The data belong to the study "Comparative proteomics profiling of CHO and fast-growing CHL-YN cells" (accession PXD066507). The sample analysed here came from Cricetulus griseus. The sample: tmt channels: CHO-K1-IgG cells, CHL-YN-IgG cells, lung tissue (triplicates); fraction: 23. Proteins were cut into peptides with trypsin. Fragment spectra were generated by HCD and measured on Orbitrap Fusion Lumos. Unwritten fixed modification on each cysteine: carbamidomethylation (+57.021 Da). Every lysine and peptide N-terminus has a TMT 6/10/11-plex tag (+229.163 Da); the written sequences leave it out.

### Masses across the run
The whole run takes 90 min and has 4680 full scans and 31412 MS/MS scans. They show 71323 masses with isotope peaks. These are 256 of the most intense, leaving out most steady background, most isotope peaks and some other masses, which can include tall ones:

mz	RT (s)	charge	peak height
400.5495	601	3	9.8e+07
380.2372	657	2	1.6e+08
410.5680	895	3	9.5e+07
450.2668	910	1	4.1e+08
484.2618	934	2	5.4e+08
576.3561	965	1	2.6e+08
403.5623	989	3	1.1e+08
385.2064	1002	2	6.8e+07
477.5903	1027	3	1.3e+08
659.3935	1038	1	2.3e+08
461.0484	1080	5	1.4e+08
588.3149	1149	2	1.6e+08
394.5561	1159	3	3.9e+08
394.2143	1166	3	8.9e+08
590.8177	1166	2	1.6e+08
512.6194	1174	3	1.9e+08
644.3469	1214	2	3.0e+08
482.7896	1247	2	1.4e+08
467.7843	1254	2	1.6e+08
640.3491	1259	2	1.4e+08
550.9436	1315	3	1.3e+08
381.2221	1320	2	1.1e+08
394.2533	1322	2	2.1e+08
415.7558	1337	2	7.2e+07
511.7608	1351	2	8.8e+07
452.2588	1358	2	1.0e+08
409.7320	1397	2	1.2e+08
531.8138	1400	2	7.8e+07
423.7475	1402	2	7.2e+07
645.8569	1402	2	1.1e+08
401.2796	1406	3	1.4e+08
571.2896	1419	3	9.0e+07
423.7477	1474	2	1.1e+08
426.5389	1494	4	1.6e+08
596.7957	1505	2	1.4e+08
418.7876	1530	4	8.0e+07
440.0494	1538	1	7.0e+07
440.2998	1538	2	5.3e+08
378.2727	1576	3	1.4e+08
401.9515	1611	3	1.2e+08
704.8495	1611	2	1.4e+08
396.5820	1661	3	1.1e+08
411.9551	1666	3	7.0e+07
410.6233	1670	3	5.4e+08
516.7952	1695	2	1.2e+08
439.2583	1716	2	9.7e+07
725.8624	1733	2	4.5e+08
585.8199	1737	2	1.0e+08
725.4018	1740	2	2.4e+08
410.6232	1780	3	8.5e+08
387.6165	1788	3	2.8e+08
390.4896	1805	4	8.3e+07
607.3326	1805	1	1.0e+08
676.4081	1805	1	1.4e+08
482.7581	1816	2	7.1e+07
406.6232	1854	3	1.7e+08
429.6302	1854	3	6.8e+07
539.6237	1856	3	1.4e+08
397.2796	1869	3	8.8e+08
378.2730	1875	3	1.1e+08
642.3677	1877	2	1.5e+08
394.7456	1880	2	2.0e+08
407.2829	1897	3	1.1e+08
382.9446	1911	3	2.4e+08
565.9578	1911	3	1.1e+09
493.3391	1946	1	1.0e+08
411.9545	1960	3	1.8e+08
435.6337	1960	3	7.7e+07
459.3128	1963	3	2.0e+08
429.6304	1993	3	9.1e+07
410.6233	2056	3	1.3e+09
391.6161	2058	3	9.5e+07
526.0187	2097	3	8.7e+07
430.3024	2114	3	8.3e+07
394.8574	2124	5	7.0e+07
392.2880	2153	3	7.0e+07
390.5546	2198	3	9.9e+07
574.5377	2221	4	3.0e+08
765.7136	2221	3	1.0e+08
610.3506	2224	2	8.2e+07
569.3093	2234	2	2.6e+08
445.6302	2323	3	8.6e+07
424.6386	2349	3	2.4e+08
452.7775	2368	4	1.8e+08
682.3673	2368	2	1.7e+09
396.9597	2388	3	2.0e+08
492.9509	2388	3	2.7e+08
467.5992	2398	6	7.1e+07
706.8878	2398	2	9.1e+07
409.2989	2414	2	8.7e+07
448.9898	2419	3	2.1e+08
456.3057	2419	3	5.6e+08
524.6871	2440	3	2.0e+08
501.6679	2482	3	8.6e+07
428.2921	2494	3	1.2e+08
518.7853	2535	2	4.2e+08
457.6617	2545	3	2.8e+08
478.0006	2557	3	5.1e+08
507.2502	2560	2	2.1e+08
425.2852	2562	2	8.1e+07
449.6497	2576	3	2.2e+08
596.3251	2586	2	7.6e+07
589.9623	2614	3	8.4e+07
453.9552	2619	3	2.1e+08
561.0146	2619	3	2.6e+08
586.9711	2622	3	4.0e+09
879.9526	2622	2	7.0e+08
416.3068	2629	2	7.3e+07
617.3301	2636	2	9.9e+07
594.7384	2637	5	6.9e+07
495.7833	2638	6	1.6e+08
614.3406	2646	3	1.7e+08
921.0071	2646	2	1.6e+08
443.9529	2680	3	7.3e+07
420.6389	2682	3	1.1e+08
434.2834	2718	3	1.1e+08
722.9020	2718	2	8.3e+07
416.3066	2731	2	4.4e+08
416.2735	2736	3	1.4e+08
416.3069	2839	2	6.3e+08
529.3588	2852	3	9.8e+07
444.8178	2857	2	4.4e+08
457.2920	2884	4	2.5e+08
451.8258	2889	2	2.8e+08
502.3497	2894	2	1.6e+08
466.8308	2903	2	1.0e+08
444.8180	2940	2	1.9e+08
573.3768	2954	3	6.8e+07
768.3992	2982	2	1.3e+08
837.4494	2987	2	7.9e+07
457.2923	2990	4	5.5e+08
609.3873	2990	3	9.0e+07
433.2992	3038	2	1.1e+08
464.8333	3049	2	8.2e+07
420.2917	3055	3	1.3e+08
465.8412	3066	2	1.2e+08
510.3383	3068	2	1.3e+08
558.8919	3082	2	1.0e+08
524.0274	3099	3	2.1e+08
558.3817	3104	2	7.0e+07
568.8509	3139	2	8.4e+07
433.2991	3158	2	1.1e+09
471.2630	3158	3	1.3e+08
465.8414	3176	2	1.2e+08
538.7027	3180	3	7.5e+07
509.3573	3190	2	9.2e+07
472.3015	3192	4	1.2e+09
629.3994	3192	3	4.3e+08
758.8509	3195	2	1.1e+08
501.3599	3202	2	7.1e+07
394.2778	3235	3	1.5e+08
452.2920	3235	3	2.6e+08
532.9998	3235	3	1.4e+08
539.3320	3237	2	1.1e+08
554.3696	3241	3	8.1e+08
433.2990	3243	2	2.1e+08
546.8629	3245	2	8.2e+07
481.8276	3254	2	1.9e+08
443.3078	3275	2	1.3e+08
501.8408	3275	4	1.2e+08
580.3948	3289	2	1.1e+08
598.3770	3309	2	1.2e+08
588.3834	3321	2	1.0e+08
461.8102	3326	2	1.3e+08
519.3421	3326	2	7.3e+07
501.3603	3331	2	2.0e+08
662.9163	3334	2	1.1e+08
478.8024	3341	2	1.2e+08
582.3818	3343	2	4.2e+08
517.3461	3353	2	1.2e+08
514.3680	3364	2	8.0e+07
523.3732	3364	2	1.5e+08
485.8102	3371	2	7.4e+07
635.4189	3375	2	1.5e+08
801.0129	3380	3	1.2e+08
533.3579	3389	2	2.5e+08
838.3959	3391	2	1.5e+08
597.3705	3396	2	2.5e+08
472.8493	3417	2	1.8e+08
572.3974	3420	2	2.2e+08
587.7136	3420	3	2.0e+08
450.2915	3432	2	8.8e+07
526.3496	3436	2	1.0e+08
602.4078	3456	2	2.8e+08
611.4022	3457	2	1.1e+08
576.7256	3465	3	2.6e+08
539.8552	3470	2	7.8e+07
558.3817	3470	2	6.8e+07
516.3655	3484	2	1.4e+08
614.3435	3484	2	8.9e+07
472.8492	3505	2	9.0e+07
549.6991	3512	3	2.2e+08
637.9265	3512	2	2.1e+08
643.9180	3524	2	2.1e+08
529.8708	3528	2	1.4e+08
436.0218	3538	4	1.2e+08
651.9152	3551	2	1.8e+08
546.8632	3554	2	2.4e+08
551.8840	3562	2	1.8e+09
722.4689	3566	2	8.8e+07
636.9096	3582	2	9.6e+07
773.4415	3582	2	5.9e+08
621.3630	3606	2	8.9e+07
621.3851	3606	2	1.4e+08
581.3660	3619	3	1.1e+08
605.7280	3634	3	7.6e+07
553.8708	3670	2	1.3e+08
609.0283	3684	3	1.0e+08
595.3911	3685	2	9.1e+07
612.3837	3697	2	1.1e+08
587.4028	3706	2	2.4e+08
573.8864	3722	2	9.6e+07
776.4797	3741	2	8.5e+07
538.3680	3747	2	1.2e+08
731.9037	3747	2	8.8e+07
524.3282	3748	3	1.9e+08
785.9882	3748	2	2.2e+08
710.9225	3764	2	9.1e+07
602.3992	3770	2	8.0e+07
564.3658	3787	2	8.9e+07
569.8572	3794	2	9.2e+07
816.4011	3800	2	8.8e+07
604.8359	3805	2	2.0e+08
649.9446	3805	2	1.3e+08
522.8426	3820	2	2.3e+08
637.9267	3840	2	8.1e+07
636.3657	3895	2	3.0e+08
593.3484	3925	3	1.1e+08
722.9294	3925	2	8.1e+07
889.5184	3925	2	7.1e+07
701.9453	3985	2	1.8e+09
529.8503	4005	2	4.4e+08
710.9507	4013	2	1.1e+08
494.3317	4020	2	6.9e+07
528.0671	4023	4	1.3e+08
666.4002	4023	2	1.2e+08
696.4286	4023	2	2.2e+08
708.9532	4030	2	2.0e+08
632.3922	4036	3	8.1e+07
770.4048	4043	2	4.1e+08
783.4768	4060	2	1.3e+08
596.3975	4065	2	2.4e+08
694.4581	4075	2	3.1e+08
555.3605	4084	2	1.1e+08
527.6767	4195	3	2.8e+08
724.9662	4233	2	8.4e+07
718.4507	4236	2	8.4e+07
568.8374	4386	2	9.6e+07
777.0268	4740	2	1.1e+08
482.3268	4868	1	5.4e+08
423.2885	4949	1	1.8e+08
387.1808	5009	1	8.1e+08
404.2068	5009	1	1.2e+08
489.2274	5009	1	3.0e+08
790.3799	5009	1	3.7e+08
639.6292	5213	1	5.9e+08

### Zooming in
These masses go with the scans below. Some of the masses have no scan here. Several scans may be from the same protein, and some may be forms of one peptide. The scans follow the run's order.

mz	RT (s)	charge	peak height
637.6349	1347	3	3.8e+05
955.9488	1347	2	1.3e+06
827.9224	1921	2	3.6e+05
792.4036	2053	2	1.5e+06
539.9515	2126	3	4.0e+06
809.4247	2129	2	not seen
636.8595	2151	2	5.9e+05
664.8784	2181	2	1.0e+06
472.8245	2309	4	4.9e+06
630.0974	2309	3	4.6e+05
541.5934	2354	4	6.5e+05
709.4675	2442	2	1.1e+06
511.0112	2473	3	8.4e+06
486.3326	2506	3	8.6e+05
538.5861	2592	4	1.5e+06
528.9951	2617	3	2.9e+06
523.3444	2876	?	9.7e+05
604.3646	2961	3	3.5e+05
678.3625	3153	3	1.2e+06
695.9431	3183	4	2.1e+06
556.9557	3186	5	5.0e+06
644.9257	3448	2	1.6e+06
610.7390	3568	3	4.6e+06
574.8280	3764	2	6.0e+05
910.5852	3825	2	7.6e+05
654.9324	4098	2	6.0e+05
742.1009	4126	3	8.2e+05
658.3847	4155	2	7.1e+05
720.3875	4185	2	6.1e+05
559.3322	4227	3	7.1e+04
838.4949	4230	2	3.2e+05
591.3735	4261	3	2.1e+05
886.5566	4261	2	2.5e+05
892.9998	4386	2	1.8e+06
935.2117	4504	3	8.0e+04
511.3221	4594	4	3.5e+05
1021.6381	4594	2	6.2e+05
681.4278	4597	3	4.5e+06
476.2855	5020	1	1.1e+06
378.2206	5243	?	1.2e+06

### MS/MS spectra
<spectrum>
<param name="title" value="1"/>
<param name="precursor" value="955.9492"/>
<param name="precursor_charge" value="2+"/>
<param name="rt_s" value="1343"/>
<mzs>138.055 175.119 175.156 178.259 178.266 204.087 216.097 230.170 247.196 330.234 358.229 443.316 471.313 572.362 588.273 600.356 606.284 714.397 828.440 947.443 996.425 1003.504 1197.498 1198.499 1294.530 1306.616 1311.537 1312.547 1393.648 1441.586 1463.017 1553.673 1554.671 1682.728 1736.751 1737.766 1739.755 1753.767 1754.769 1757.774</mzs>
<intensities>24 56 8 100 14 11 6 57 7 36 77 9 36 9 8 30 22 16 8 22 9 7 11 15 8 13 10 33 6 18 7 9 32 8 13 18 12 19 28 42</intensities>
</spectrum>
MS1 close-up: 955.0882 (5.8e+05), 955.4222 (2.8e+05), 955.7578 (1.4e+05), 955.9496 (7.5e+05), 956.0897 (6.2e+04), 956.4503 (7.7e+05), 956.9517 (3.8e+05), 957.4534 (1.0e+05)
Putative IDs: {"QLENGGSSSSESQTDR": "very high"}
Fragment assignments: y1 = 175.119 | y5 = 606.284 | y9 = 996.425 | y12 = 1197.498 | y13 = 1311.537 | y15 = 1553.673 | b1 = 358.229 | b2 = 471.313 | b3 = 600.356 | b4 = 714.397 | b6 = 828.440 | y5-H2O = 588.273 | a1 = 330.234 | a2 = 443.316 | a3 = 572.362 | precursor-NH3++ = 947.443 | SQ internal = 216.097 | intact tag = 230.170 | y12 isotope = 1198.499

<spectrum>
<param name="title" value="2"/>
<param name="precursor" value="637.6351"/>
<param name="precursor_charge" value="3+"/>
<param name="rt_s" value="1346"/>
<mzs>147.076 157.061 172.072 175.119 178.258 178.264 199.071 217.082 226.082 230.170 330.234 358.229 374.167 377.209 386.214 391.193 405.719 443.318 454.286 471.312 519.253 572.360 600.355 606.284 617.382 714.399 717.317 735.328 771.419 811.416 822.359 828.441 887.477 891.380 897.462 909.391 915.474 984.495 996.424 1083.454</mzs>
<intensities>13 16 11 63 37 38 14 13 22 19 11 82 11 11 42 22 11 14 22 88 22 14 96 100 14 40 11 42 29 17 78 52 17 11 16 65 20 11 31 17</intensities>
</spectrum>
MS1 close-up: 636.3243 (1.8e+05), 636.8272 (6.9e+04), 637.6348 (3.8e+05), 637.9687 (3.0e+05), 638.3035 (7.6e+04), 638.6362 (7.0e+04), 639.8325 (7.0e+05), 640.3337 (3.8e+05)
Same neutral mass as scan 1, at another charge and at about the same time. The peaks in common include scan 1's b1, b2, b3, b4, b6, y1, y5 and y9.
Putative IDs: {"QLENGGSSSSESQTDR": "very high"}
Fragment assignments: y1 = 175.119 | y3 = 391.193 | y4 = 519.253 | y5 = 606.284 | y6 = 735.328 | y7 = 822.359 | y8 = 909.391 | y9 = 996.424 | y10 = 1083.454 | b1 = 358.229 | b2 = 471.312 | b3 = 600.355 | b4 = 714.399 | b5 = 771.419 | b6 = 828.441 | b7 = 915.474 | y3-NH3 = 374.167 | y6-H2O = 717.317 | y8-H2O = 891.380 | b2-NH3 = 454.286 | b6-NH3 = 811.416 | b7-H2O = 897.462 | b8-H2O = 984.495 | a1 = 330.234 | a2 = 443.318 | a3 = 572.360 | a7 = 887.477 | NG internal = 172.072 | SE-H2O internal = 199.071 | SE internal = 217.082 | intact tag = 230.170

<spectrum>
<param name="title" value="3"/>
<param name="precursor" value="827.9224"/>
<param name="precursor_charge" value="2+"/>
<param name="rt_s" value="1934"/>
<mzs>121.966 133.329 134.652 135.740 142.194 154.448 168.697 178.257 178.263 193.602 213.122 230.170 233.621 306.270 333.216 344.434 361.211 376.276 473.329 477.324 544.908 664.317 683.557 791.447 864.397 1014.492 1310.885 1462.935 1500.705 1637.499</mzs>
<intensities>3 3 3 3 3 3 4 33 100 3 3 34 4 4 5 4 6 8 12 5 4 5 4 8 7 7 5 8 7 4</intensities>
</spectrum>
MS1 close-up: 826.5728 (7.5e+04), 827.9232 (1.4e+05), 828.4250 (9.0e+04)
Putative IDs: {"MSESAEGQETK": "high"}
Fragment assignments: y1 = 376.276 | y2 = 477.324 | y5 = 791.447 | b1 = 361.211 | b4 = 664.317 | b6 = 864.397 | a1 = 333.216 | intact tag = 230.170

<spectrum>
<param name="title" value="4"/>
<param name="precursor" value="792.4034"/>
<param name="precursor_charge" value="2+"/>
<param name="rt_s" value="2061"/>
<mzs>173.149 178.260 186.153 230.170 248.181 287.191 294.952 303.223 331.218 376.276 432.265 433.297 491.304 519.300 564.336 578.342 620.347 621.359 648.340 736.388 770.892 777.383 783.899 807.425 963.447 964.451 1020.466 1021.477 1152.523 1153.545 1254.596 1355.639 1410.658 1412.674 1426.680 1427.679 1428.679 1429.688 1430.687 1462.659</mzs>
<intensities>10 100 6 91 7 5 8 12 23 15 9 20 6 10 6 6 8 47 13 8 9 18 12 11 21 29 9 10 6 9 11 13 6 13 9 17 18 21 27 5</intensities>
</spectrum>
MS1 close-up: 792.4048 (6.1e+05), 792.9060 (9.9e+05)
Putative IDs: {"TTSEEADGMGK": "very high"}
Fragment assignments: y1 = 376.276 | y2 = 433.297 | y3 = 564.336 | y4 = 621.359 | y5 = 736.388 | y6 = 807.425 | b1 = 331.218 | b2 = 432.265 | b3 = 519.300 | b4 = 648.340 | b5 = 777.383 | b7 = 963.447 | b8 = 1020.466 | a1 = 303.223 | a3 = 491.304 | a4 = 620.347 | intact tag = 230.170 | b8 isotope = 1021.477

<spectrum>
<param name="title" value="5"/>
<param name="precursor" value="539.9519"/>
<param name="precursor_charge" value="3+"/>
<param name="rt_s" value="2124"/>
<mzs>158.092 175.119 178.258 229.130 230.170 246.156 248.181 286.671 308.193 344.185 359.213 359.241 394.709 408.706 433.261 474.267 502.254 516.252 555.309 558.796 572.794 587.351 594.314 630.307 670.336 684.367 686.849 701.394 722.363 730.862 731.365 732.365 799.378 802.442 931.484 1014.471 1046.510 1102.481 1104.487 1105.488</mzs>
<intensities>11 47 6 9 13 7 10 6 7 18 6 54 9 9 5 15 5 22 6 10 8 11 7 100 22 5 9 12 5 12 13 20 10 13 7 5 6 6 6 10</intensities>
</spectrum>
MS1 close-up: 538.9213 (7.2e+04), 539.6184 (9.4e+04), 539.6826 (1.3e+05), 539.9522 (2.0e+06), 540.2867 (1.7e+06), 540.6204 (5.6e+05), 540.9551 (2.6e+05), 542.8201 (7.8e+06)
Putative IDs: {"EGRDETNLDLAR": "very high"}
Fragment assignments: y1 = 175.119 | y2 = 246.156 | y3 = 359.241 | y4 = 474.267 | y5 = 587.351 | y6 = 701.394 | y7 = 802.442 | y8 = 931.484 | y9 = 1046.510 | b1 = 359.213 | b3++ = 286.671 | b4++ = 344.185 | b5++ = 408.706 | b7++ = 516.252 | b8++ = 572.794 | b9++ = 630.307 | b10++ = 686.849 | b11++ = 722.363 | y1-NH3 = 158.092 | y2-NH3 = 229.130 | y6-NH3 = 684.367 | b3-NH3 = 555.309 | b4-NH3 = 670.336 | b5-NH3 = 799.378 | b7-NH3 = 1014.471 | intact tag = 230.170

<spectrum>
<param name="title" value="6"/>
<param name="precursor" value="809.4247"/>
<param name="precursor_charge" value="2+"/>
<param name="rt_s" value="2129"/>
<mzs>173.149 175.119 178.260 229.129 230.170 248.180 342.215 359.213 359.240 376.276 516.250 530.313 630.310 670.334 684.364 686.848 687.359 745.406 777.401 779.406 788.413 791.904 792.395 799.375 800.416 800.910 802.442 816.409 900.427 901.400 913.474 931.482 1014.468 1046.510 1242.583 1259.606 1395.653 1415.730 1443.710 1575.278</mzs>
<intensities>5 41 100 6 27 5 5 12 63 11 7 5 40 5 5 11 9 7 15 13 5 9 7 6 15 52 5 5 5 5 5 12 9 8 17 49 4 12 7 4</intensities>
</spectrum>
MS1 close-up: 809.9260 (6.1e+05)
The same neutral mass as scan 5, in a different charge state and at about the same time. The peaks in common include scan 5's b7++, b9++, b10++, y1, y3, y7, y8 and y9.
Putative IDs: {"EGRDETNLDLAR": "very high"}
Fragment assignments: y1 = 175.119 | y3 = 359.240 | y7 = 802.442 | y8 = 931.482 | y9 = 1046.510 | b1 = 359.213 | b4 = 687.359 | b5 = 816.409 | b7++ = 516.250 | b9 = 1259.606 | b9++ = 630.310 | b10++ = 686.848 | y2-NH3 = 229.129 | y3-NH3 = 342.215 | y6-NH3 = 684.364 | y8-H2O = 913.474 | b4-NH3 = 670.334 | b5-NH3 = 799.375 | b6-NH3 = 900.427 | b7-NH3 = 1014.468 | b9-NH3 = 1242.583 | a5 = 788.413 | precursor-H2O++ = 800.416 | precursor-NH3++ = 800.910 | intact tag = 230.170

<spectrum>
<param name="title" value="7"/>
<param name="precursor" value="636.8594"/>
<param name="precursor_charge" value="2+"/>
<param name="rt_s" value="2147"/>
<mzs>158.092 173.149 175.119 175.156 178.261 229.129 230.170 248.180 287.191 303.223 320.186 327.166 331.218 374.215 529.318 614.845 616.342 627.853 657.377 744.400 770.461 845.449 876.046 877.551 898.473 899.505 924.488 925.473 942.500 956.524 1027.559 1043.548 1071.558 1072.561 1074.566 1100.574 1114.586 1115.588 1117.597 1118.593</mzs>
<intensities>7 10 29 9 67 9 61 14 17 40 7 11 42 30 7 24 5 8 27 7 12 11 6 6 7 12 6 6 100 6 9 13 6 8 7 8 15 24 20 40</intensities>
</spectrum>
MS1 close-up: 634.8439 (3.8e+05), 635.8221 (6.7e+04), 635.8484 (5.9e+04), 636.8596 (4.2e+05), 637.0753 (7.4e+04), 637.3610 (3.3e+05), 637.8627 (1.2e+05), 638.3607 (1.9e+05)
Putative IDs: {"TPTQLEGAAR": "very high"}
Fragment assignments: y1 = 175.119 | y4 = 374.215 | y6 = 616.342 | y7 = 744.400 | y8 = 845.449 | y9 = 942.500 | b1 = 331.218 | b3 = 529.318 | b4 = 657.377 | b5 = 770.461 | b6 = 899.505 | b7 = 956.524 | b8 = 1027.559 | y1-NH3 = 158.092 | y2-NH3 = 229.129 | y9-H2O = 924.488 | y9-NH3 = 925.473 | a1 = 303.223 | precursor-H2O++ = 627.853 | PTQ internal = 327.166 | intact tag = 230.170

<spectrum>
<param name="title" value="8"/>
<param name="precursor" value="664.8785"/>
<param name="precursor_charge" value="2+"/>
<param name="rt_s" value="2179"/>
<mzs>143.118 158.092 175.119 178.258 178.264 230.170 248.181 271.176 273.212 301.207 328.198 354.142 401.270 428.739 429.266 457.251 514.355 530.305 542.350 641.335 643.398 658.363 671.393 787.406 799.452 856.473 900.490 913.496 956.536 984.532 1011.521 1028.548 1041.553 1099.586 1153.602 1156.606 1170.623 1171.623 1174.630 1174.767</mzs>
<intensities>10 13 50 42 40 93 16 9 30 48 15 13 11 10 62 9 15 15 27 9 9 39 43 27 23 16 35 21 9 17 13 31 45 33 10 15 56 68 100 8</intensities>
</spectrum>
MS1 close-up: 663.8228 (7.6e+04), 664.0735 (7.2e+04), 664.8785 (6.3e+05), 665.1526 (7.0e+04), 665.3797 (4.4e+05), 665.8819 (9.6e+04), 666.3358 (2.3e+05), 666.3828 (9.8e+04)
Putative IDs: {"AQLEQGGAGIR": "very high"}
Fragment assignments: y1 = 175.119 | y6 = 530.305 | y7 = 658.363 | y8 = 787.406 | y9 = 900.490 | y10 = 1028.548 | b1 = 301.207 | b2 = 429.266 | b3 = 542.350 | b4 = 671.393 | b5 = 799.452 | b6 = 856.473 | b7 = 913.496 | b8 = 984.532 | b9 = 1041.553 | y1-NH3 = 158.092 | y2-NH3 = 271.176 | y3-NH3 = 328.198 | y7-NH3 = 641.335 | y10-NH3 = 1011.521 | a1 = 273.212 | a2 = 401.270 | a3 = 514.355 | a4 = 643.398 | a8 = 956.536 | intact tag = 230.170

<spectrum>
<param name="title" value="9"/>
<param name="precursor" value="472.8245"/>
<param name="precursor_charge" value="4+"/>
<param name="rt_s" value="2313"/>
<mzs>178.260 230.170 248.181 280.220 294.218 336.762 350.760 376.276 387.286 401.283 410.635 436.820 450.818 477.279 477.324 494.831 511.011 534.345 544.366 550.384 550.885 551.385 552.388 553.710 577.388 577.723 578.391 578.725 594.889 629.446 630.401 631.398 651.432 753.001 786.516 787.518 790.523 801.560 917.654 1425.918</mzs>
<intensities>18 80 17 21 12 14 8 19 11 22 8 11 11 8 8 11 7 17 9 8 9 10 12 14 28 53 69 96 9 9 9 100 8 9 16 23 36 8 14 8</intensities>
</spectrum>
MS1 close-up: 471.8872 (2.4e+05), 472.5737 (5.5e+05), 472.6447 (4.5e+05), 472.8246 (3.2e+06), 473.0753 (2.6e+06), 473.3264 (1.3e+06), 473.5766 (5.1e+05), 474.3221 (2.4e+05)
Putative IDs: {"KLTVKPGTK": "very high"}
Fragment assignments: y1 = 376.276 | y2 = 477.324 | y3 = 534.345 | y4 = 631.398 | y5++ = 494.831 | y6++ = 544.366 | y7++ = 594.889 | y8++ = 651.432 | b1++ = 294.218 | b2++ = 350.760 | b3 = 801.560 | b3++ = 401.283 | b4++ = 450.818 | b5++ = 629.446 | intact tag = 230.170

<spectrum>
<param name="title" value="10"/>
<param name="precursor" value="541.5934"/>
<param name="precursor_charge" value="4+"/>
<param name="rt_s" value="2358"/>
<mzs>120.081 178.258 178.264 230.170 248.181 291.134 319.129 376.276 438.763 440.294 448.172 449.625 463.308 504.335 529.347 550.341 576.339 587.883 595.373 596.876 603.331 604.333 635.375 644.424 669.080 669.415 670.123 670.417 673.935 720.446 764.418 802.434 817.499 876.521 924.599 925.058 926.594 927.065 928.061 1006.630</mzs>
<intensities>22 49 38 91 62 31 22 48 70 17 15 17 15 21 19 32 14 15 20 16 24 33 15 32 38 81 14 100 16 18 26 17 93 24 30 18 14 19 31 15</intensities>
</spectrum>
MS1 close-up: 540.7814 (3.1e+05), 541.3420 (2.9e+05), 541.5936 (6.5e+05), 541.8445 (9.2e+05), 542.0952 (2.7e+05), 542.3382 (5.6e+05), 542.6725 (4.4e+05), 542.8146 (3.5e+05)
Putative IDs: {"KSSDIKPGLSSK": "very high"}
Fragment assignments: y1 = 376.276 | y2 = 463.308 | y3 = 550.341 | y5 = 720.446 | y6 = 817.499 | y7++ = 587.883 | y8++ = 644.424 | b4 = 876.521 | b4++ = 438.763 | b6++ = 673.935 | b6+++ = 449.625 | intact tag = 230.170

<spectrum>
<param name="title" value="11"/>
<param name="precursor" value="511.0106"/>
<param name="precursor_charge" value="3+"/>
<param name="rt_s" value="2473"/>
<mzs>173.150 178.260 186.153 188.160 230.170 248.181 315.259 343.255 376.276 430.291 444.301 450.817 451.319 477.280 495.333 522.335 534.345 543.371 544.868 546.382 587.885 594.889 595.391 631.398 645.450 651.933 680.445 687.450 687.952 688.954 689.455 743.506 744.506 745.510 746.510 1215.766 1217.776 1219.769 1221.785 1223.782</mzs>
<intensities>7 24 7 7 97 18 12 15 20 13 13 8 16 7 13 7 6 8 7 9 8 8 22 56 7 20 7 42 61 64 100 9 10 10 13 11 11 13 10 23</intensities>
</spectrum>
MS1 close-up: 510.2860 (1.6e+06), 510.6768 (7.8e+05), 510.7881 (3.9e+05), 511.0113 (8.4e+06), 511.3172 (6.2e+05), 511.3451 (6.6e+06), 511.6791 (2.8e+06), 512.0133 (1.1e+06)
Relative to scan 9, this peptide measures about 357.26 Da lighter. Shared peaks include scan 9's y1, y3, y4 and y7++. Moved by the same mass, divided by the ion's charge: scan 9's b3 to 444.301 (b2 here), b5++ to 450.817 (b4++ here).
Putative IDs: {"LTVKPGTK": "very high"}
Fragment assignments: y1 = 376.276 | y3 = 534.345 | y4 = 631.398 | y7++ = 594.889 | b1 = 343.255 | b2 = 444.301 | b3 = 543.371 | b4++ = 450.817 | a1 = 315.259 | intact tag = 230.170

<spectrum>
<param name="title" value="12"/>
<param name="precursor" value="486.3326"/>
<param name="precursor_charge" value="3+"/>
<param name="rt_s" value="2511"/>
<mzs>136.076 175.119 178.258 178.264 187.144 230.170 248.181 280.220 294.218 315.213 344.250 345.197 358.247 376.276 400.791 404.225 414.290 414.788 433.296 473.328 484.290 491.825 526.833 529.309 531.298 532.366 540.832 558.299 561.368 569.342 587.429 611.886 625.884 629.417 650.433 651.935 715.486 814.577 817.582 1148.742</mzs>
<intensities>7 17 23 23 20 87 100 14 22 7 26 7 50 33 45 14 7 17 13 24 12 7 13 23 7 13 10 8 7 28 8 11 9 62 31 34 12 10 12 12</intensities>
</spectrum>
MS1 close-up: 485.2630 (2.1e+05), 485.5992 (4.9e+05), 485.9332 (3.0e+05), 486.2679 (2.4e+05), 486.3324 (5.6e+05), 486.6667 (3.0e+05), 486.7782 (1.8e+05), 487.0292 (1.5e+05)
Putative IDs: {"KQLPGVK": "very high"}
Fragment assignments: y1 = 376.276 | y3 = 532.366 | y4 = 629.417 | y4++ = 315.213 | b1 = 587.429 | b1++ = 294.218 | b2 = 715.486 | b2++ = 358.247 | b3++ = 414.788 | b5++ = 491.825 | intact tag = 230.170

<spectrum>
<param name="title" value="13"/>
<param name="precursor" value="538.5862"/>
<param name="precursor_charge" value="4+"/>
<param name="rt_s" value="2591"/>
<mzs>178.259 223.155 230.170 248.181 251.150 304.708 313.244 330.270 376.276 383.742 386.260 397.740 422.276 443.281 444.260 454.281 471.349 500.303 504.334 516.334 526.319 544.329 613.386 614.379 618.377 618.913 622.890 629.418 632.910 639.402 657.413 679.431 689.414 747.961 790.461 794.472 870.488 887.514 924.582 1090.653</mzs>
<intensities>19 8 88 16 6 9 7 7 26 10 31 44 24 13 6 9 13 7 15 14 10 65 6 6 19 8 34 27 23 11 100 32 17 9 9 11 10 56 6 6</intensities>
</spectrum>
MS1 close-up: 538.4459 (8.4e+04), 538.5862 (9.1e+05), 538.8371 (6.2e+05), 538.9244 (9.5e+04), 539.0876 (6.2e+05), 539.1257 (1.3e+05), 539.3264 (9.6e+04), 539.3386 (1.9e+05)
Putative IDs: {"GVGTLHLKPTANQK": "very high"}
Fragment assignments: y1 = 376.276 | y2 = 504.334 | y3 = 618.377 | y4 = 689.414 | y5 = 790.461 | y6 = 887.514 | y6++ = 444.260 | y7++ = 622.890 | y8++ = 679.431 | y9++ = 747.961 | b2 = 386.260 | b3 = 443.281 | b4 = 544.329 | b5 = 657.413 | b6 = 794.472 | b6++ = 397.740 | b7++ = 454.281 | b8++ = 632.910 | b8+++ = 422.276 | y6-NH3 = 870.488 | y7-NH3++ = 614.379 | b4-H2O = 526.319 | b5-H2O = 639.402 | a4 = 516.334 | a5 = 629.418 | LH-CO internal = 223.155 | LH internal = 251.150 | LK internal = 471.349 | intact tag = 230.170

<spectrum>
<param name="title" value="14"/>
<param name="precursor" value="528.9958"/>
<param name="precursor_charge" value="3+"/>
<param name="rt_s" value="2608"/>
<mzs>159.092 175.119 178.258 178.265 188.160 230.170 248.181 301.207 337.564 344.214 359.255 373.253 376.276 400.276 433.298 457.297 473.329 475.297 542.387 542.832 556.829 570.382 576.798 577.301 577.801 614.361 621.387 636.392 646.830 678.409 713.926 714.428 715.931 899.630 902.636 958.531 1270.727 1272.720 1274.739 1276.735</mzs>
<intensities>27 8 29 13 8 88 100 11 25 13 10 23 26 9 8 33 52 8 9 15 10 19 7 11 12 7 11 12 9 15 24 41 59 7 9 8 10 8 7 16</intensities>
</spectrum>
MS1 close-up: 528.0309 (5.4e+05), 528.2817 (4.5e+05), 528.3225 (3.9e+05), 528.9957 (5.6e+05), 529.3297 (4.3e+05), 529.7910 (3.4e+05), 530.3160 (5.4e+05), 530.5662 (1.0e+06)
Putative IDs: {"NFTKYPK": "very high"}
Fragment assignments: y1 = 376.276 | y2 = 473.329 | y3 = 636.392 | y6++ = 621.387 | b1 = 344.214 | b4++ = 475.297 | b5++ = 556.829 | intact tag = 230.170

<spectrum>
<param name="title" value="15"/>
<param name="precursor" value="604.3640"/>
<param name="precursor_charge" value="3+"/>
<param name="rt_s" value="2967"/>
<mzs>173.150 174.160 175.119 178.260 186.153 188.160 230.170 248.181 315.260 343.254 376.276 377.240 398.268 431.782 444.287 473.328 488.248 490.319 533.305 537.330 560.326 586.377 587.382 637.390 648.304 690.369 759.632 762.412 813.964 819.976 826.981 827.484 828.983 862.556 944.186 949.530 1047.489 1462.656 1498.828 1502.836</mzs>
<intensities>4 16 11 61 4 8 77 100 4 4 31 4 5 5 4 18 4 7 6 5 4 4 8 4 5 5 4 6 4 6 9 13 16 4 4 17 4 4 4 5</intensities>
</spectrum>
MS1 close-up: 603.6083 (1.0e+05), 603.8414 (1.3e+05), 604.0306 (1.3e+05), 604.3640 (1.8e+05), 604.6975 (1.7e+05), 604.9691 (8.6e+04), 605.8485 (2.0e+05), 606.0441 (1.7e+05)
Putative IDs: {"FQKPNTFNK": "high"}
Fragment assignments: y1 = 376.276 | y2 = 490.319 | y3 = 637.390 | y6 = 949.530 | b1 = 377.240 | b3 = 862.556 | b3++ = 431.782 | b5++ = 537.330 | intact tag = 230.170

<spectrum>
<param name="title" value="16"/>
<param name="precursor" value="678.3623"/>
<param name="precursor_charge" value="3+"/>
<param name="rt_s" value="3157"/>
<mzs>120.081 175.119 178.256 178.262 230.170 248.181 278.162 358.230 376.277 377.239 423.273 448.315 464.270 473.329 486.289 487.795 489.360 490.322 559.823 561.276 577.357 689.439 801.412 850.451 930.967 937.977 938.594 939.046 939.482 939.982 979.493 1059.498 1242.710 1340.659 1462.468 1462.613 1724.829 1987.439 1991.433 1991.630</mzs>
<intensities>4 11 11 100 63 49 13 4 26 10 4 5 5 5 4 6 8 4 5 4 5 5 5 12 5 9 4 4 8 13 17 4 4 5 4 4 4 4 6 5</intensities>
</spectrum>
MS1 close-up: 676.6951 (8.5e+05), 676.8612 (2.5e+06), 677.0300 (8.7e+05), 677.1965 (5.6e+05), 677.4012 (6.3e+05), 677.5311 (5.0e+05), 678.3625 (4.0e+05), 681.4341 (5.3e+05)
Putative IDs: {"QQWEEEEREALK": "high"}
Fragment assignments: y1 = 376.277 | y2 = 489.360 | y4 = 689.439 | y5++ = 423.273 | y6++ = 487.795 | b1 = 358.230 | b2 = 486.289 | b4 = 801.412 | b6 = 1059.498 | intact tag = 230.170

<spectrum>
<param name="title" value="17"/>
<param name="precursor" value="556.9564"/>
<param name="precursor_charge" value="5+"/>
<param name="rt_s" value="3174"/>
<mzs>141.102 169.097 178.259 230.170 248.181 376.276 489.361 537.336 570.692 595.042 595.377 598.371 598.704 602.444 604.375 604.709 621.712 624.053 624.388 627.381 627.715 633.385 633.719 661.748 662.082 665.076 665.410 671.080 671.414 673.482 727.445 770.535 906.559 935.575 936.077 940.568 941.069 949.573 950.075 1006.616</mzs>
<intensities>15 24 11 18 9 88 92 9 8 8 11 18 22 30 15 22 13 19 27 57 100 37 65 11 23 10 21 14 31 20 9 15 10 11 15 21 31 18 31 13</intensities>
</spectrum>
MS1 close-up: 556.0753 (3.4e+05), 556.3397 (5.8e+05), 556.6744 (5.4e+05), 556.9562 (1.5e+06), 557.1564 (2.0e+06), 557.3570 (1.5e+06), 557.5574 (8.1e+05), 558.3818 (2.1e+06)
Putative IDs: {"VAHPIRPKPPSATSIPAILK": "high"}
Fragment assignments: y1 = 376.276 | y2 = 489.361 | y3 = 602.444 | y4 = 673.482 | y5 = 770.535 | b3 = 537.336 | b12+++ = 570.692 | b13+++ = 604.375 | b14++ = 949.573 | b14+++ = 633.385 | b15+++ = 671.080 | b14-H2O++ = 940.568 | b14-NH3++ = 941.069 | intact tag = 230.170 | b13+++ isotope = 604.709 | b14+++ isotope = 633.719 | b15+++ isotope = 671.414 | b14++ isotope = 950.075

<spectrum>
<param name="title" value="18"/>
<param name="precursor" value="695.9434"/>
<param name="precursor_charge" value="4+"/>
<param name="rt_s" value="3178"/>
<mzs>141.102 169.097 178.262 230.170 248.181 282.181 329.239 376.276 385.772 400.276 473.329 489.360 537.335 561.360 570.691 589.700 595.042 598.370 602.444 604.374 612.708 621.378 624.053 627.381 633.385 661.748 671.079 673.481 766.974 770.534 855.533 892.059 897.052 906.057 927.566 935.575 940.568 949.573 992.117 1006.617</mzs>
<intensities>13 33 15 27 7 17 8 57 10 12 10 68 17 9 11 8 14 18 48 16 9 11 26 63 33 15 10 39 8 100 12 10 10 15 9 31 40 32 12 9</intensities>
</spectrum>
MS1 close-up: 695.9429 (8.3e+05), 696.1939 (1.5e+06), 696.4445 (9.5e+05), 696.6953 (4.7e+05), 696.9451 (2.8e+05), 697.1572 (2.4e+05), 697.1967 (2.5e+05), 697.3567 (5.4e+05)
The same neutral mass as scan 17, in a different charge state and at about the same time. Recurring here: scan 17's b14++, b14+++, b15+++, y1, y2, y3, y4 and y5.
Putative IDs: {"VAHPIRPKPPSATSIPAILK": "very high"}
Fragment assignments: y1 = 376.276 | y2 = 489.360 | y3 = 602.444 | y4 = 673.481 | y5 = 770.534 | y5++ = 385.772 | b1 = 329.239 | b2 = 400.276 | b3 = 537.335 | b12++ = 855.533 | b12+++ = 570.691 | b13++ = 906.057 | b13+++ = 604.374 | b14++ = 949.573 | b14+++ = 633.385 | b15+++ = 671.079 | b13-H2O++ = 897.052 | b14-H2O++ = 940.568 | PA-CO internal = 141.102 | PA internal = 169.097 | IPA internal = 282.181 | intact tag = 230.170

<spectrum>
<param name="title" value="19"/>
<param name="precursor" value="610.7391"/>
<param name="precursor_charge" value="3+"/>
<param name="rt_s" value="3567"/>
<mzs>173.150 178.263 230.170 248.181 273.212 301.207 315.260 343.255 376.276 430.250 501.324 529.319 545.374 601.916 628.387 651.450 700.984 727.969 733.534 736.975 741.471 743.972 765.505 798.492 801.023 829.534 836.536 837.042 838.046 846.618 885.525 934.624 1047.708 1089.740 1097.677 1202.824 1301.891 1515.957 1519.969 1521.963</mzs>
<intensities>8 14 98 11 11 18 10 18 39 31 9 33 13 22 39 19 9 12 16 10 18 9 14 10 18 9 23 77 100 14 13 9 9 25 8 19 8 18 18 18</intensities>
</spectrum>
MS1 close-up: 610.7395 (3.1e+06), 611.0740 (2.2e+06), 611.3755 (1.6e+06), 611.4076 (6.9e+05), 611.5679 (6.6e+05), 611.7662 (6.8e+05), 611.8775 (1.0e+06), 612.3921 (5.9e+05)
Putative IDs: {"AEVVLGSVIKK": "very high"}
Fragment assignments: y1 = 376.276 | y2 = 733.534 | y3 = 846.618 | y6 = 1089.740 | y6++ = 545.374 | y7 = 1202.824 | y7++ = 601.916 | y8 = 1301.891 | y8++ = 651.450 | y9++ = 700.984 | y10++ = 765.505 | b1 = 301.207 | b2 = 430.250 | b3 = 529.319 | b4 = 628.387 | b5 = 741.471 | b6 = 798.492 | b7 = 885.525 | b9 = 1097.677 | b10++ = 727.969 | a1 = 273.212 | a3 = 501.324 | intact tag = 230.170

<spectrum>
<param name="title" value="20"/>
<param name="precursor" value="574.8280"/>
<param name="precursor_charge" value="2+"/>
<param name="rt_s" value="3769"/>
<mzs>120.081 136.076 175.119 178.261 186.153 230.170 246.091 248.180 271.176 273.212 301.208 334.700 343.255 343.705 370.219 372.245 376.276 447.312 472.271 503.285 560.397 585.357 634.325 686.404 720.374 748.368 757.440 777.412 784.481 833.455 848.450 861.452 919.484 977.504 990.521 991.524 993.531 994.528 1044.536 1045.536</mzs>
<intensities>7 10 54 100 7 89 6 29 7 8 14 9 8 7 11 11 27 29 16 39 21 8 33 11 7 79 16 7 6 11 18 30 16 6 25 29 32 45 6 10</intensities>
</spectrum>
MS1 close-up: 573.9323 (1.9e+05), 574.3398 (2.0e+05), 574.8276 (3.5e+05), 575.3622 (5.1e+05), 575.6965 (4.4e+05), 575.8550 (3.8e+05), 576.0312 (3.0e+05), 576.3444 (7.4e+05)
Putative IDs: {"AAMMNLLR": "very high"}
Fragment assignments: y1 = 175.119 | y6 = 777.412 | y7 = 848.450 | b1 = 301.208 | b2 = 372.245 | b3 = 503.285 | b4 = 634.325 | b5 = 748.368 | b6 = 861.452 | y2-NH3 = 271.176 | a1 = 273.212 | a5 = 720.374 | a6 = 833.455 | intact tag = 230.170
Likely interfering peptide: NQLTAMSSVLAK, charge 3, m/z 574.34; its peaks: y1 = 376.276 | y2 = 447.312 | b2 = 472.271 | y3 = 560.397 | b3 = 585.357 | b4 = 686.404 | b5 = 757.440

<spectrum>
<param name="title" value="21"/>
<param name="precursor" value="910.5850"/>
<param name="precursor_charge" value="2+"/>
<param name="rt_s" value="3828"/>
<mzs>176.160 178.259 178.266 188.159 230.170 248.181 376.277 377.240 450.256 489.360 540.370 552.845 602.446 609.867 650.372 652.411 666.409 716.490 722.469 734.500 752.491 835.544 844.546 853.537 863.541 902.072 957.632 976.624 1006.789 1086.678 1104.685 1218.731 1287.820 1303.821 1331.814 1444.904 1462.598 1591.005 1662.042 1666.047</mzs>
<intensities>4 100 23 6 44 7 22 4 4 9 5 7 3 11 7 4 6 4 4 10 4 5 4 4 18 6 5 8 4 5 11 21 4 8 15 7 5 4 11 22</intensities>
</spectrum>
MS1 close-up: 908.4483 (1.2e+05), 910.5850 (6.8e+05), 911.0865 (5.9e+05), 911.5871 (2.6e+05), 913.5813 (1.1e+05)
Putative IDs: {"FKEIQNLIK": "moderate", "FKEIQNIIK": "very low"}
Fragment assignments (first sequence): y1 = 376.277 | y2 = 489.360 | y3 = 602.446 | y4 = 716.490 | y5 = 844.546 | y6 = 957.632 | y7 = 1086.678 | y8++ = 722.469 | b1 = 377.240 | b2 = 734.500 | b3 = 863.541 | b4 = 976.624 | b5 = 1104.685 | b5++ = 552.845 | b6 = 1218.731 | b6++ = 609.867 | b7 = 1331.814 | b7++ = 666.409 | b8 = 1444.904 | a3 = 835.544 | a7 = 1303.821 | precursor-NH3++ = 902.072 | intact tag = 230.170

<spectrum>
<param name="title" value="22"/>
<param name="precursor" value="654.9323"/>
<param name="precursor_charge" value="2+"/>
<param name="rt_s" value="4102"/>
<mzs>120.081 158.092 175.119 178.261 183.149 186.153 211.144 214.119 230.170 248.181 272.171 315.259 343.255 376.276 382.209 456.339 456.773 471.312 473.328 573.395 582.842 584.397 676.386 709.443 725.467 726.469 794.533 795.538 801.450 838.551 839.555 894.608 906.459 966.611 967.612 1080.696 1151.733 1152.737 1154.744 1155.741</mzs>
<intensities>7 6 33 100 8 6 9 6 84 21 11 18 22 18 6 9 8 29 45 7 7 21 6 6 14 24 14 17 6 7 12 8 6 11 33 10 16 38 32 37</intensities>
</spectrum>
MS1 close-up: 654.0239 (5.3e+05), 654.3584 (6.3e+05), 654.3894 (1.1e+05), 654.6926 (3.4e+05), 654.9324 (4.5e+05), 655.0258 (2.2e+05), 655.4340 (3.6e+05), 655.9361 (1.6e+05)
Putative IDs: {"IQLPIVQLR": "very high"}
Fragment assignments: y1 = 175.119 | y6 = 725.467 | y7 = 838.551 | y8 = 966.611 | b1 = 343.255 | b2 = 471.312 | b3 = 584.397 | b5 = 794.533 | y1-NH3 = 158.092 | a1 = 315.259 | intact tag = 230.170

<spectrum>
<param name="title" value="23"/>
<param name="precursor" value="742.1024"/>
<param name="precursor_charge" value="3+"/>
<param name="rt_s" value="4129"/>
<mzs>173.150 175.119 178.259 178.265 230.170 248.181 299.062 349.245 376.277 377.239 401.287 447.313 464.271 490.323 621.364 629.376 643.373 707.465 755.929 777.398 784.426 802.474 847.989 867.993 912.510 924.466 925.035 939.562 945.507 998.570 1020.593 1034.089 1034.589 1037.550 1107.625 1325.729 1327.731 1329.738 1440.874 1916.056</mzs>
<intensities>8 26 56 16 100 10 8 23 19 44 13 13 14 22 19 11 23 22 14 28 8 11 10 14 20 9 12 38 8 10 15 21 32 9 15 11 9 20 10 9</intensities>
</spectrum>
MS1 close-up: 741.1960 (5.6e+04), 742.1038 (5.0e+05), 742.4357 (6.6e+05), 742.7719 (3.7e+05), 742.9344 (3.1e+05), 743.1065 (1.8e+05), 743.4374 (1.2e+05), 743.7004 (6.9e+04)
Putative IDs: {"FLMYGSKPQIAEIIR": "very high"}
Fragment assignments: y1 = 175.119 | y3 = 401.287 | y8 = 939.562 | y11 = 1440.874 | y12++ = 802.474 | y13++ = 867.993 | b1 = 377.239 | b2 = 490.323 | b3 = 621.364 | b4 = 784.426 | b7++ = 643.373 | b9++ = 755.929 | b11++ = 847.989 | b12++ = 912.510 | a1 = 349.245 | intact tag = 230.170
Likely interfering peptide: FSPTDFLAK, charge 2, m/z 742.43; its peaks: y1 = 376.277 | y2 = 447.313 | b2 = 464.271 | y4 = 707.465 | b5 = 777.398 | b6 = 924.466 | y7 = 1020.593 | b7 = 1037.550 | y8 = 1107.625

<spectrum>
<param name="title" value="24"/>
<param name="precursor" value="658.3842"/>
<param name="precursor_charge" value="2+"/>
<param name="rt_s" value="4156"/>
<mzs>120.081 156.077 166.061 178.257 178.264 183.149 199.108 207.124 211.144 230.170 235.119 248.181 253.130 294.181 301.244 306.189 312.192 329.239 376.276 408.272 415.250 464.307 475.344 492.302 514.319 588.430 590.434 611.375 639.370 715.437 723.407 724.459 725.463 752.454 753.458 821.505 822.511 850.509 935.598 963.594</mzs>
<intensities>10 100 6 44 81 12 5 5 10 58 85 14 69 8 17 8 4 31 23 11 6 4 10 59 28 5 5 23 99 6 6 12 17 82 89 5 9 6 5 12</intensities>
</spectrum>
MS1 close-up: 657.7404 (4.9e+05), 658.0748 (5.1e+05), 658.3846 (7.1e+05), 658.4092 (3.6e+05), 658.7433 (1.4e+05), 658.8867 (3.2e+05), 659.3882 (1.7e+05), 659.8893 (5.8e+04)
Putative IDs: unassigned

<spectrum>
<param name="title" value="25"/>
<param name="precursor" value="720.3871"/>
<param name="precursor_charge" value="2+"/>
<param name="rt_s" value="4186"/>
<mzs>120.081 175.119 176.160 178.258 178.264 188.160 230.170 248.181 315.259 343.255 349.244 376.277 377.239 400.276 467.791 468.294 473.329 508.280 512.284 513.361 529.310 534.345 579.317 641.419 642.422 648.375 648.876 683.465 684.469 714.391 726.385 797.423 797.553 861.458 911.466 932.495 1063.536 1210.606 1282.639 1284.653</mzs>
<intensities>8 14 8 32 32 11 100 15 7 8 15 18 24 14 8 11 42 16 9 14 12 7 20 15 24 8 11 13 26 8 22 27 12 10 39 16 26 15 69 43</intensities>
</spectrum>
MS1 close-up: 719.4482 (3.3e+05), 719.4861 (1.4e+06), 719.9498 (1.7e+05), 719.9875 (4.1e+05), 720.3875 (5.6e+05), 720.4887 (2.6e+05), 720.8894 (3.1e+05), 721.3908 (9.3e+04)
Putative IDs: {"FMAFANPLSGR": "very high"}
Fragment assignments: y1 = 175.119 | y5 = 529.310 | y7 = 714.391 | y8 = 861.458 | y9 = 932.495 | y10 = 1063.536 | b1 = 377.239 | b2 = 508.280 | b3 = 579.317 | b4 = 726.385 | b5 = 797.423 | b6 = 911.466 | y5-NH3 = 512.284 | a1 = 349.244 | F immonium = 120.081 | intact tag = 230.170

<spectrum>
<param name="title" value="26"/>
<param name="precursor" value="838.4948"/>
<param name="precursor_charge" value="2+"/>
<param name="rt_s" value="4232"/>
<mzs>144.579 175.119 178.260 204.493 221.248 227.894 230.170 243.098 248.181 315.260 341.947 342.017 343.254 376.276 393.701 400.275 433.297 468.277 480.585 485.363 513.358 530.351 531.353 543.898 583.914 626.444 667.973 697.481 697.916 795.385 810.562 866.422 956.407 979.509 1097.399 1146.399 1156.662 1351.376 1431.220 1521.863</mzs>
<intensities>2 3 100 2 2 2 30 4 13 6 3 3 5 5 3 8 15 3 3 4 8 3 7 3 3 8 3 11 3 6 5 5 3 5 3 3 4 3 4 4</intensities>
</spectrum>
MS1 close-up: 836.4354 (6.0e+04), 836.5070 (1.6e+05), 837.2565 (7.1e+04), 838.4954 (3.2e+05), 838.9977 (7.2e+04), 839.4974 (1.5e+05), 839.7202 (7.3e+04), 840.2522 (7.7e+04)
Putative IDs: {"LGLLALACSDGK": "very high"}
Fragment assignments: y1 = 376.276 | y2 = 433.297 | y5 = 795.385 | y6 = 866.422 | y7 = 979.509 | b1 = 343.254 | b2 = 400.275 | b3 = 513.358 | b4 = 626.444 | b5 = 697.481 | b6 = 810.562 | a1 = 315.260 | a3 = 485.363 | intact tag = 230.170

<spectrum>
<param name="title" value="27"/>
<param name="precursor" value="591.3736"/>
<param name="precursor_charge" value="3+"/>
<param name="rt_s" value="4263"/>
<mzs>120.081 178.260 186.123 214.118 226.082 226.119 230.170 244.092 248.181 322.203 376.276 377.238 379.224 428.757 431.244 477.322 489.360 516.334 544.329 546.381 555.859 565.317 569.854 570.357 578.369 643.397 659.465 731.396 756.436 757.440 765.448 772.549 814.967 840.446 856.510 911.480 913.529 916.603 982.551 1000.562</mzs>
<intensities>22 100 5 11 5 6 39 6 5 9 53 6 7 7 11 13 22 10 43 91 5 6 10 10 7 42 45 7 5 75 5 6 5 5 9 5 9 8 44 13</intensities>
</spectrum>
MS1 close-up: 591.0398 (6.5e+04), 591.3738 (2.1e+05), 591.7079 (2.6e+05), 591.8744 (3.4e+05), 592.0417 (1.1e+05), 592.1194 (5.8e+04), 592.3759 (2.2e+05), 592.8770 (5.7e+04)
Putative IDs: {"GGSIVNVGSIIGLK": "very high"}
Fragment assignments: y1 = 376.276 | y2 = 489.360 | y3 = 546.381 | y4 = 659.465 | y5 = 772.549 | y7 = 916.603 | b3 = 431.244 | b4 = 544.329 | b5 = 643.397 | b6 = 757.440 | b7 = 856.510 | b8 = 913.529 | b9 = 1000.562 | b9-H2O = 982.551 | a4 = 516.334 | VN-CO internal = 186.123 | VN internal = 214.118 | intact tag = 230.170

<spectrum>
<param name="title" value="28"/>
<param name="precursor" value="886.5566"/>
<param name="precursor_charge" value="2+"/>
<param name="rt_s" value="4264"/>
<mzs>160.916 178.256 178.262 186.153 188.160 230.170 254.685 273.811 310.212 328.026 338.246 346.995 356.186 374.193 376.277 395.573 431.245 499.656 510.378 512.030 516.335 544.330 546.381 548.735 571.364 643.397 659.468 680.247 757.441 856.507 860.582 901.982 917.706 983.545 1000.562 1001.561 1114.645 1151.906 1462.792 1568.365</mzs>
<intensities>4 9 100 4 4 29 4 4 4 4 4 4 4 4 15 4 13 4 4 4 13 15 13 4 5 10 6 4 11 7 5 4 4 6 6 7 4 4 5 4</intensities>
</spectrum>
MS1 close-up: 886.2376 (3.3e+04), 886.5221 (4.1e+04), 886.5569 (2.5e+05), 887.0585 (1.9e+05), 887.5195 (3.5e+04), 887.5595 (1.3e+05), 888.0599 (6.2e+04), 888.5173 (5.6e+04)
The same neutral mass as scan 27, at another charge and at about the same time. Recurring here: scan 27's b4, b5, b6, b7, b9, y1, y3 and y4.
Putative IDs: {"GGSIVNVGSIIGLK": "very high"}
Fragment assignments: y1 = 376.277 | y3 = 546.381 | y4 = 659.468 | b3 = 431.245 | b4 = 544.330 | b5 = 643.397 | b6 = 757.441 | b7 = 856.507 | b9 = 1000.562 | b9-NH3 = 983.545 | a4 = 516.335 | intact tag = 230.170 | b9 isotope = 1001.561

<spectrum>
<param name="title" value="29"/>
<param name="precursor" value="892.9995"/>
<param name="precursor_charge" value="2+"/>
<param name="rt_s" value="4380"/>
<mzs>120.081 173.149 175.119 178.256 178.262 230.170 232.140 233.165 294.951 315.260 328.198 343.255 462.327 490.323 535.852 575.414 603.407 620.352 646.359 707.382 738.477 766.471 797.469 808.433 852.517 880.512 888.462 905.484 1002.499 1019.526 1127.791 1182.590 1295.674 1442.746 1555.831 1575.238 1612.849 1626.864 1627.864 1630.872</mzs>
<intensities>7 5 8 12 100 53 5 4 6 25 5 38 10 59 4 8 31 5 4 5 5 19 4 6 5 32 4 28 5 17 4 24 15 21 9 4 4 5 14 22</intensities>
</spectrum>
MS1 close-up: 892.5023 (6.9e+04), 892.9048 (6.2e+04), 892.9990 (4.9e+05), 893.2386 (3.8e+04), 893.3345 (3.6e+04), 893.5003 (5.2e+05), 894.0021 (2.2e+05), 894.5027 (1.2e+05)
Putative IDs: {"LFIYNPTSGAFLGR": "very high"}
Fragment assignments: y1 = 175.119 | y2 = 232.140 | y6 = 620.352 | y7 = 707.382 | y8 = 808.433 | y9 = 905.484 | y10 = 1019.526 | y11 = 1182.590 | y12 = 1295.674 | y13 = 1442.746 | b1 = 343.255 | b2 = 490.323 | b3 = 603.407 | b4 = 766.471 | b5 = 880.512 | y3-NH3 = 328.198 | y9-NH3 = 888.462 | y10-NH3 = 1002.499 | a1 = 315.260 | a2 = 462.327 | a3 = 575.414 | a4 = 738.477 | a5 = 852.517 | F immonium = 120.081 | intact tag = 230.170

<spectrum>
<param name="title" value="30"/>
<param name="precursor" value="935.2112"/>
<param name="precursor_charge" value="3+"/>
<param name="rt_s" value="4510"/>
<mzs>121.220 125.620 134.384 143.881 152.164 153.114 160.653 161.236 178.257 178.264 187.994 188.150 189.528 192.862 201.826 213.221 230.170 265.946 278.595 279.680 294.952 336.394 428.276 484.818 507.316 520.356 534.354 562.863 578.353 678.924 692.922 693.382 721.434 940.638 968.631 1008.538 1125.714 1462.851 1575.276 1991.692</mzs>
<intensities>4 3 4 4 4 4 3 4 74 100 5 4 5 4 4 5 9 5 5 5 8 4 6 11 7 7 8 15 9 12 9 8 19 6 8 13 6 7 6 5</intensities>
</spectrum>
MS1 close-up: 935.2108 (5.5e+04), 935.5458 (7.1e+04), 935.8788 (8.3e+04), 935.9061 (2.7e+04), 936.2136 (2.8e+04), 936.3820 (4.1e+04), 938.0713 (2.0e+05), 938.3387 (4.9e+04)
Putative IDs: {"KGPNIVGPYGILQPFADAMK": "very high"}
Fragment assignments: y2 = 507.316 | y3 = 578.353 | y4 = 693.382 | y7 = 1008.538 | b4++ = 428.276 | b5 = 968.631 | b5++ = 484.818 | b6++ = 534.354 | b7++ = 562.863 | b9++ = 692.922 | b10++ = 721.434 | a5 = 940.638 | intact tag = 230.170

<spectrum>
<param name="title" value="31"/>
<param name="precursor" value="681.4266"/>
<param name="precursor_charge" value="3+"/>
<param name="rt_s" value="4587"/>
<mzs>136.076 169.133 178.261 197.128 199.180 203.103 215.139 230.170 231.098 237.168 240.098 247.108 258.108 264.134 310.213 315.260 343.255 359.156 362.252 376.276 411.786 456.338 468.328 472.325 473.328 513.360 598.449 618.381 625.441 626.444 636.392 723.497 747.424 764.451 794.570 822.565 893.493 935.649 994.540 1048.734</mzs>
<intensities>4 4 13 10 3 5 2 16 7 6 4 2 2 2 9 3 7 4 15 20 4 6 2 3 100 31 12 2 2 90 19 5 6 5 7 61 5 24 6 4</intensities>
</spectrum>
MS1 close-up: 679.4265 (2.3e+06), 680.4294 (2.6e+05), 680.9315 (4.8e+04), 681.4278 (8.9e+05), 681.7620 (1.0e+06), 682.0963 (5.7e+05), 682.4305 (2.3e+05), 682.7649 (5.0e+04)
Putative IDs: {"ILGIPVIITEQYPK": "very high"}
Fragment assignments: y1 = 376.276 | y2 = 473.328 | y2++ = 237.168 | y3 = 636.392 | y4 = 764.451 | y5 = 893.493 | y6 = 994.540 | b1 = 343.255 | b2 = 456.338 | b3 = 513.360 | b4 = 626.444 | b5 = 723.497 | b6 = 822.565 | b7 = 935.649 | b8 = 1048.734 | y3-H2O = 618.381 | y4-NH3 = 747.424 | a1 = 315.260 | a4 = 598.449 | a6 = 794.570 | PV-CO internal = 169.133 | PV internal = 197.128 | TE-CO internal = 203.103 | IT internal = 215.139 | TE internal = 231.098 | EQ-H2O internal = 240.098 | EQ internal = 258.108 | IPV internal = 310.213 | TEQ internal = 359.156 | Y immonium = 136.076 | intact tag = 230.170

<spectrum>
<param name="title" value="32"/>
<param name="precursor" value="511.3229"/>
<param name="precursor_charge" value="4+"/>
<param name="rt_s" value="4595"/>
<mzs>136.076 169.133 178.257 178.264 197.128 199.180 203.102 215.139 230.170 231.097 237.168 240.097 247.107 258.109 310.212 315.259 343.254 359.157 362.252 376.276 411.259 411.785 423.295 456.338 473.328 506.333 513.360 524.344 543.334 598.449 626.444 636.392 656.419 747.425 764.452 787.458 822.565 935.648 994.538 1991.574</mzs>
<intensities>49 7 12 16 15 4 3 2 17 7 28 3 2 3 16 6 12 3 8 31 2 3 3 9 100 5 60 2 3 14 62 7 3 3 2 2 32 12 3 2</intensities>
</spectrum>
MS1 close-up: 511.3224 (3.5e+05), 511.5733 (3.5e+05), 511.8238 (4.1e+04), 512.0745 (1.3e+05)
The same neutral mass as scan 31, in a different charge state and at about the same time. The peaks in common include scan 31's b6, b7, y1, y2, y2++, y3, y4 and y6.
Putative IDs: {"ILGIPVIITEQYPK": "very high"}
Fragment assignments: y1 = 376.276 | y2 = 473.328 | y2++ = 237.168 | y3 = 636.392 | y4 = 764.452 | y6 = 994.538 | b1 = 343.254 | b2 = 456.338 | b3 = 513.360 | b4 = 626.444 | b6 = 822.565 | b7 = 935.648 | y4-NH3 = 747.425 | a1 = 315.259 | a4 = 598.449 | PV-CO internal = 169.133 | PV internal = 197.128 | TE-CO internal = 203.102 | IT internal = 215.139 | TE internal = 231.097 | EQ-H2O internal = 240.097 | EQ internal = 258.109 | IPV internal = 310.212 | TEQ internal = 359.157 | IPVI internal = 423.295 | PVIIT internal = 524.344 | Y immonium = 136.076 | intact tag = 230.170

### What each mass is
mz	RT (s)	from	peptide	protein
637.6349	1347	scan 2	QLENGGSSSSESQTDR	Nup50
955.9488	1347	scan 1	QLENGGSSSSESQTDR	Nup50
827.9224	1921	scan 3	MSESAEGQETK	ERCC4
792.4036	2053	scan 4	TTSEEADGMGK	Melanoma inhibitory activity protein 3 (G3GRB9)
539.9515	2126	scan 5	EGRDETNLDLAR	ERCC4
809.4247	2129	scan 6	EGRDETNLDLAR	ERCC4
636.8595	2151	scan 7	TPTQLEGAAR	Mta2
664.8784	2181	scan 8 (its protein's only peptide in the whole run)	AQLEQGGAGIR	Coiled-coil and C2 domain-containing protein 1A (A0A061I841) (rests on one peptide)
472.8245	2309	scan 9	KLTVKPGTK	PARP1
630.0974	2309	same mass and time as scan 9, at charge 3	KLTVKPGTK	PARP1
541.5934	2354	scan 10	KSSDIKPGLSSK	Nuclear FMR1 interacting protein 2 (A0A8C2MPD8)
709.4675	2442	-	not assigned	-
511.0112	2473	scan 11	LTVKPGTK	PARP1
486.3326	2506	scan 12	KQLPGVK	PARP1
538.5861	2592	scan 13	GVGTLHLKPTANQK	Nup50
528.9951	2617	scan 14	NFTKYPK	PARP1
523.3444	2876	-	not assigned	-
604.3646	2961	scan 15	FQKPNTFNK	Pum3
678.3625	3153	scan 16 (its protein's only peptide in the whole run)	QQWEEEEREALK	Ccdc174 (rests on one peptide)
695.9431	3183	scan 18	VAHPIRPKPPSATSIPAILK	Prpf19
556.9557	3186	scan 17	VAHPIRPKPPSATSIPAILK	Prpf19
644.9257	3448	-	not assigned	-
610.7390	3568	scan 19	AEVVLGSVIKK	Kcnab2
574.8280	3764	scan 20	AAMMNLLR	a variant or close relative of Inhibitor of nuclear factor kappa-B kinase subunit alpha (A0A061IAM0)
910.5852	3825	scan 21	FKEIQNLIK (I or L uncertain)	Isoc1
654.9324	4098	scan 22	IQLPIVQLR	Inhibitor of nuclear factor kappa-B kinase subunit alpha (A0A061IAM0)
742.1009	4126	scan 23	FLMYGSKPQIAEIIR	Pum3
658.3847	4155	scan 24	not assigned	-
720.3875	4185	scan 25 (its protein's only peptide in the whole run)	FMAFANPLSGR	Myoz2 (rests on one peptide)
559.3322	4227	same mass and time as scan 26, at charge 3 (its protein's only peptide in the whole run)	LGLLALACSDGK	General transcription factor 3C polypeptide 2 (G3GXT7) (rests on one peptide)
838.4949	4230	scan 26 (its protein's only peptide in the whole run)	LGLLALACSDGK	General transcription factor 3C polypeptide 2 (G3GXT7) (rests on one peptide)
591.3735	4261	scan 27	GGSIVNVGSIIGLK	Cbr4
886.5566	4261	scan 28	GGSIVNVGSIIGLK	Cbr4
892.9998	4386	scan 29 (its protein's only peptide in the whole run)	LFIYNPTSGAFLGR	Atp1b3 (rests on one peptide)
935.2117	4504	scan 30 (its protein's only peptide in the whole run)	KGPNIVGPYGILQPFADAMK	NADH1 (rests on one peptide)
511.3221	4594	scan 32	ILGIPVIITEQYPK	Isoc1
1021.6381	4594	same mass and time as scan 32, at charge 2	ILGIPVIITEQYPK	Isoc1
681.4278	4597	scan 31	ILGIPVIITEQYPK	Isoc1
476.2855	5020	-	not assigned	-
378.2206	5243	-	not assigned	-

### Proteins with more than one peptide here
- Scans 1, 2 and 13: 2 peptides of Nuclear pore complex protein Nup50 (Nup50, A0A3L7IAH2). These scans cover residues 201-216 and 378-391 of its 469 residues.
- Scans 3, 5 and 6: 2 peptides of DNA repair endonuclease XPF (ERCC4, Q9QYM7). These scans cover residues 357-367 and 644-655 of its 913 residues.
- Scans 9, 11, 12 and 14: 4 peptides of Poly [ADP-ribose] polymerase 1 (PARP1, Q9R152). These scans cover residues 197-203, 629-635 and 653-661 of its 1013 residues.
- Scans 15 and 23: 2 peptides of Pumilio homolog 3 (Pum3, A0A9J7GRI4). These scans cover residues 96-104 and 236-250 of its 662 residues.
- Scans 20 and 22: 2 peptides of Inhibitor of nuclear factor kappa-B kinase subunit alpha (H671_3g8863, A0A061IAM0) or of its close relatives.
- Scans 21, 31 and 32: 2 peptides of Isochorismatase domain-containing protein 1 (Isoc1, A0A8C2M125). These scans cover residues 148-161 and 277-285 of its 297 residues.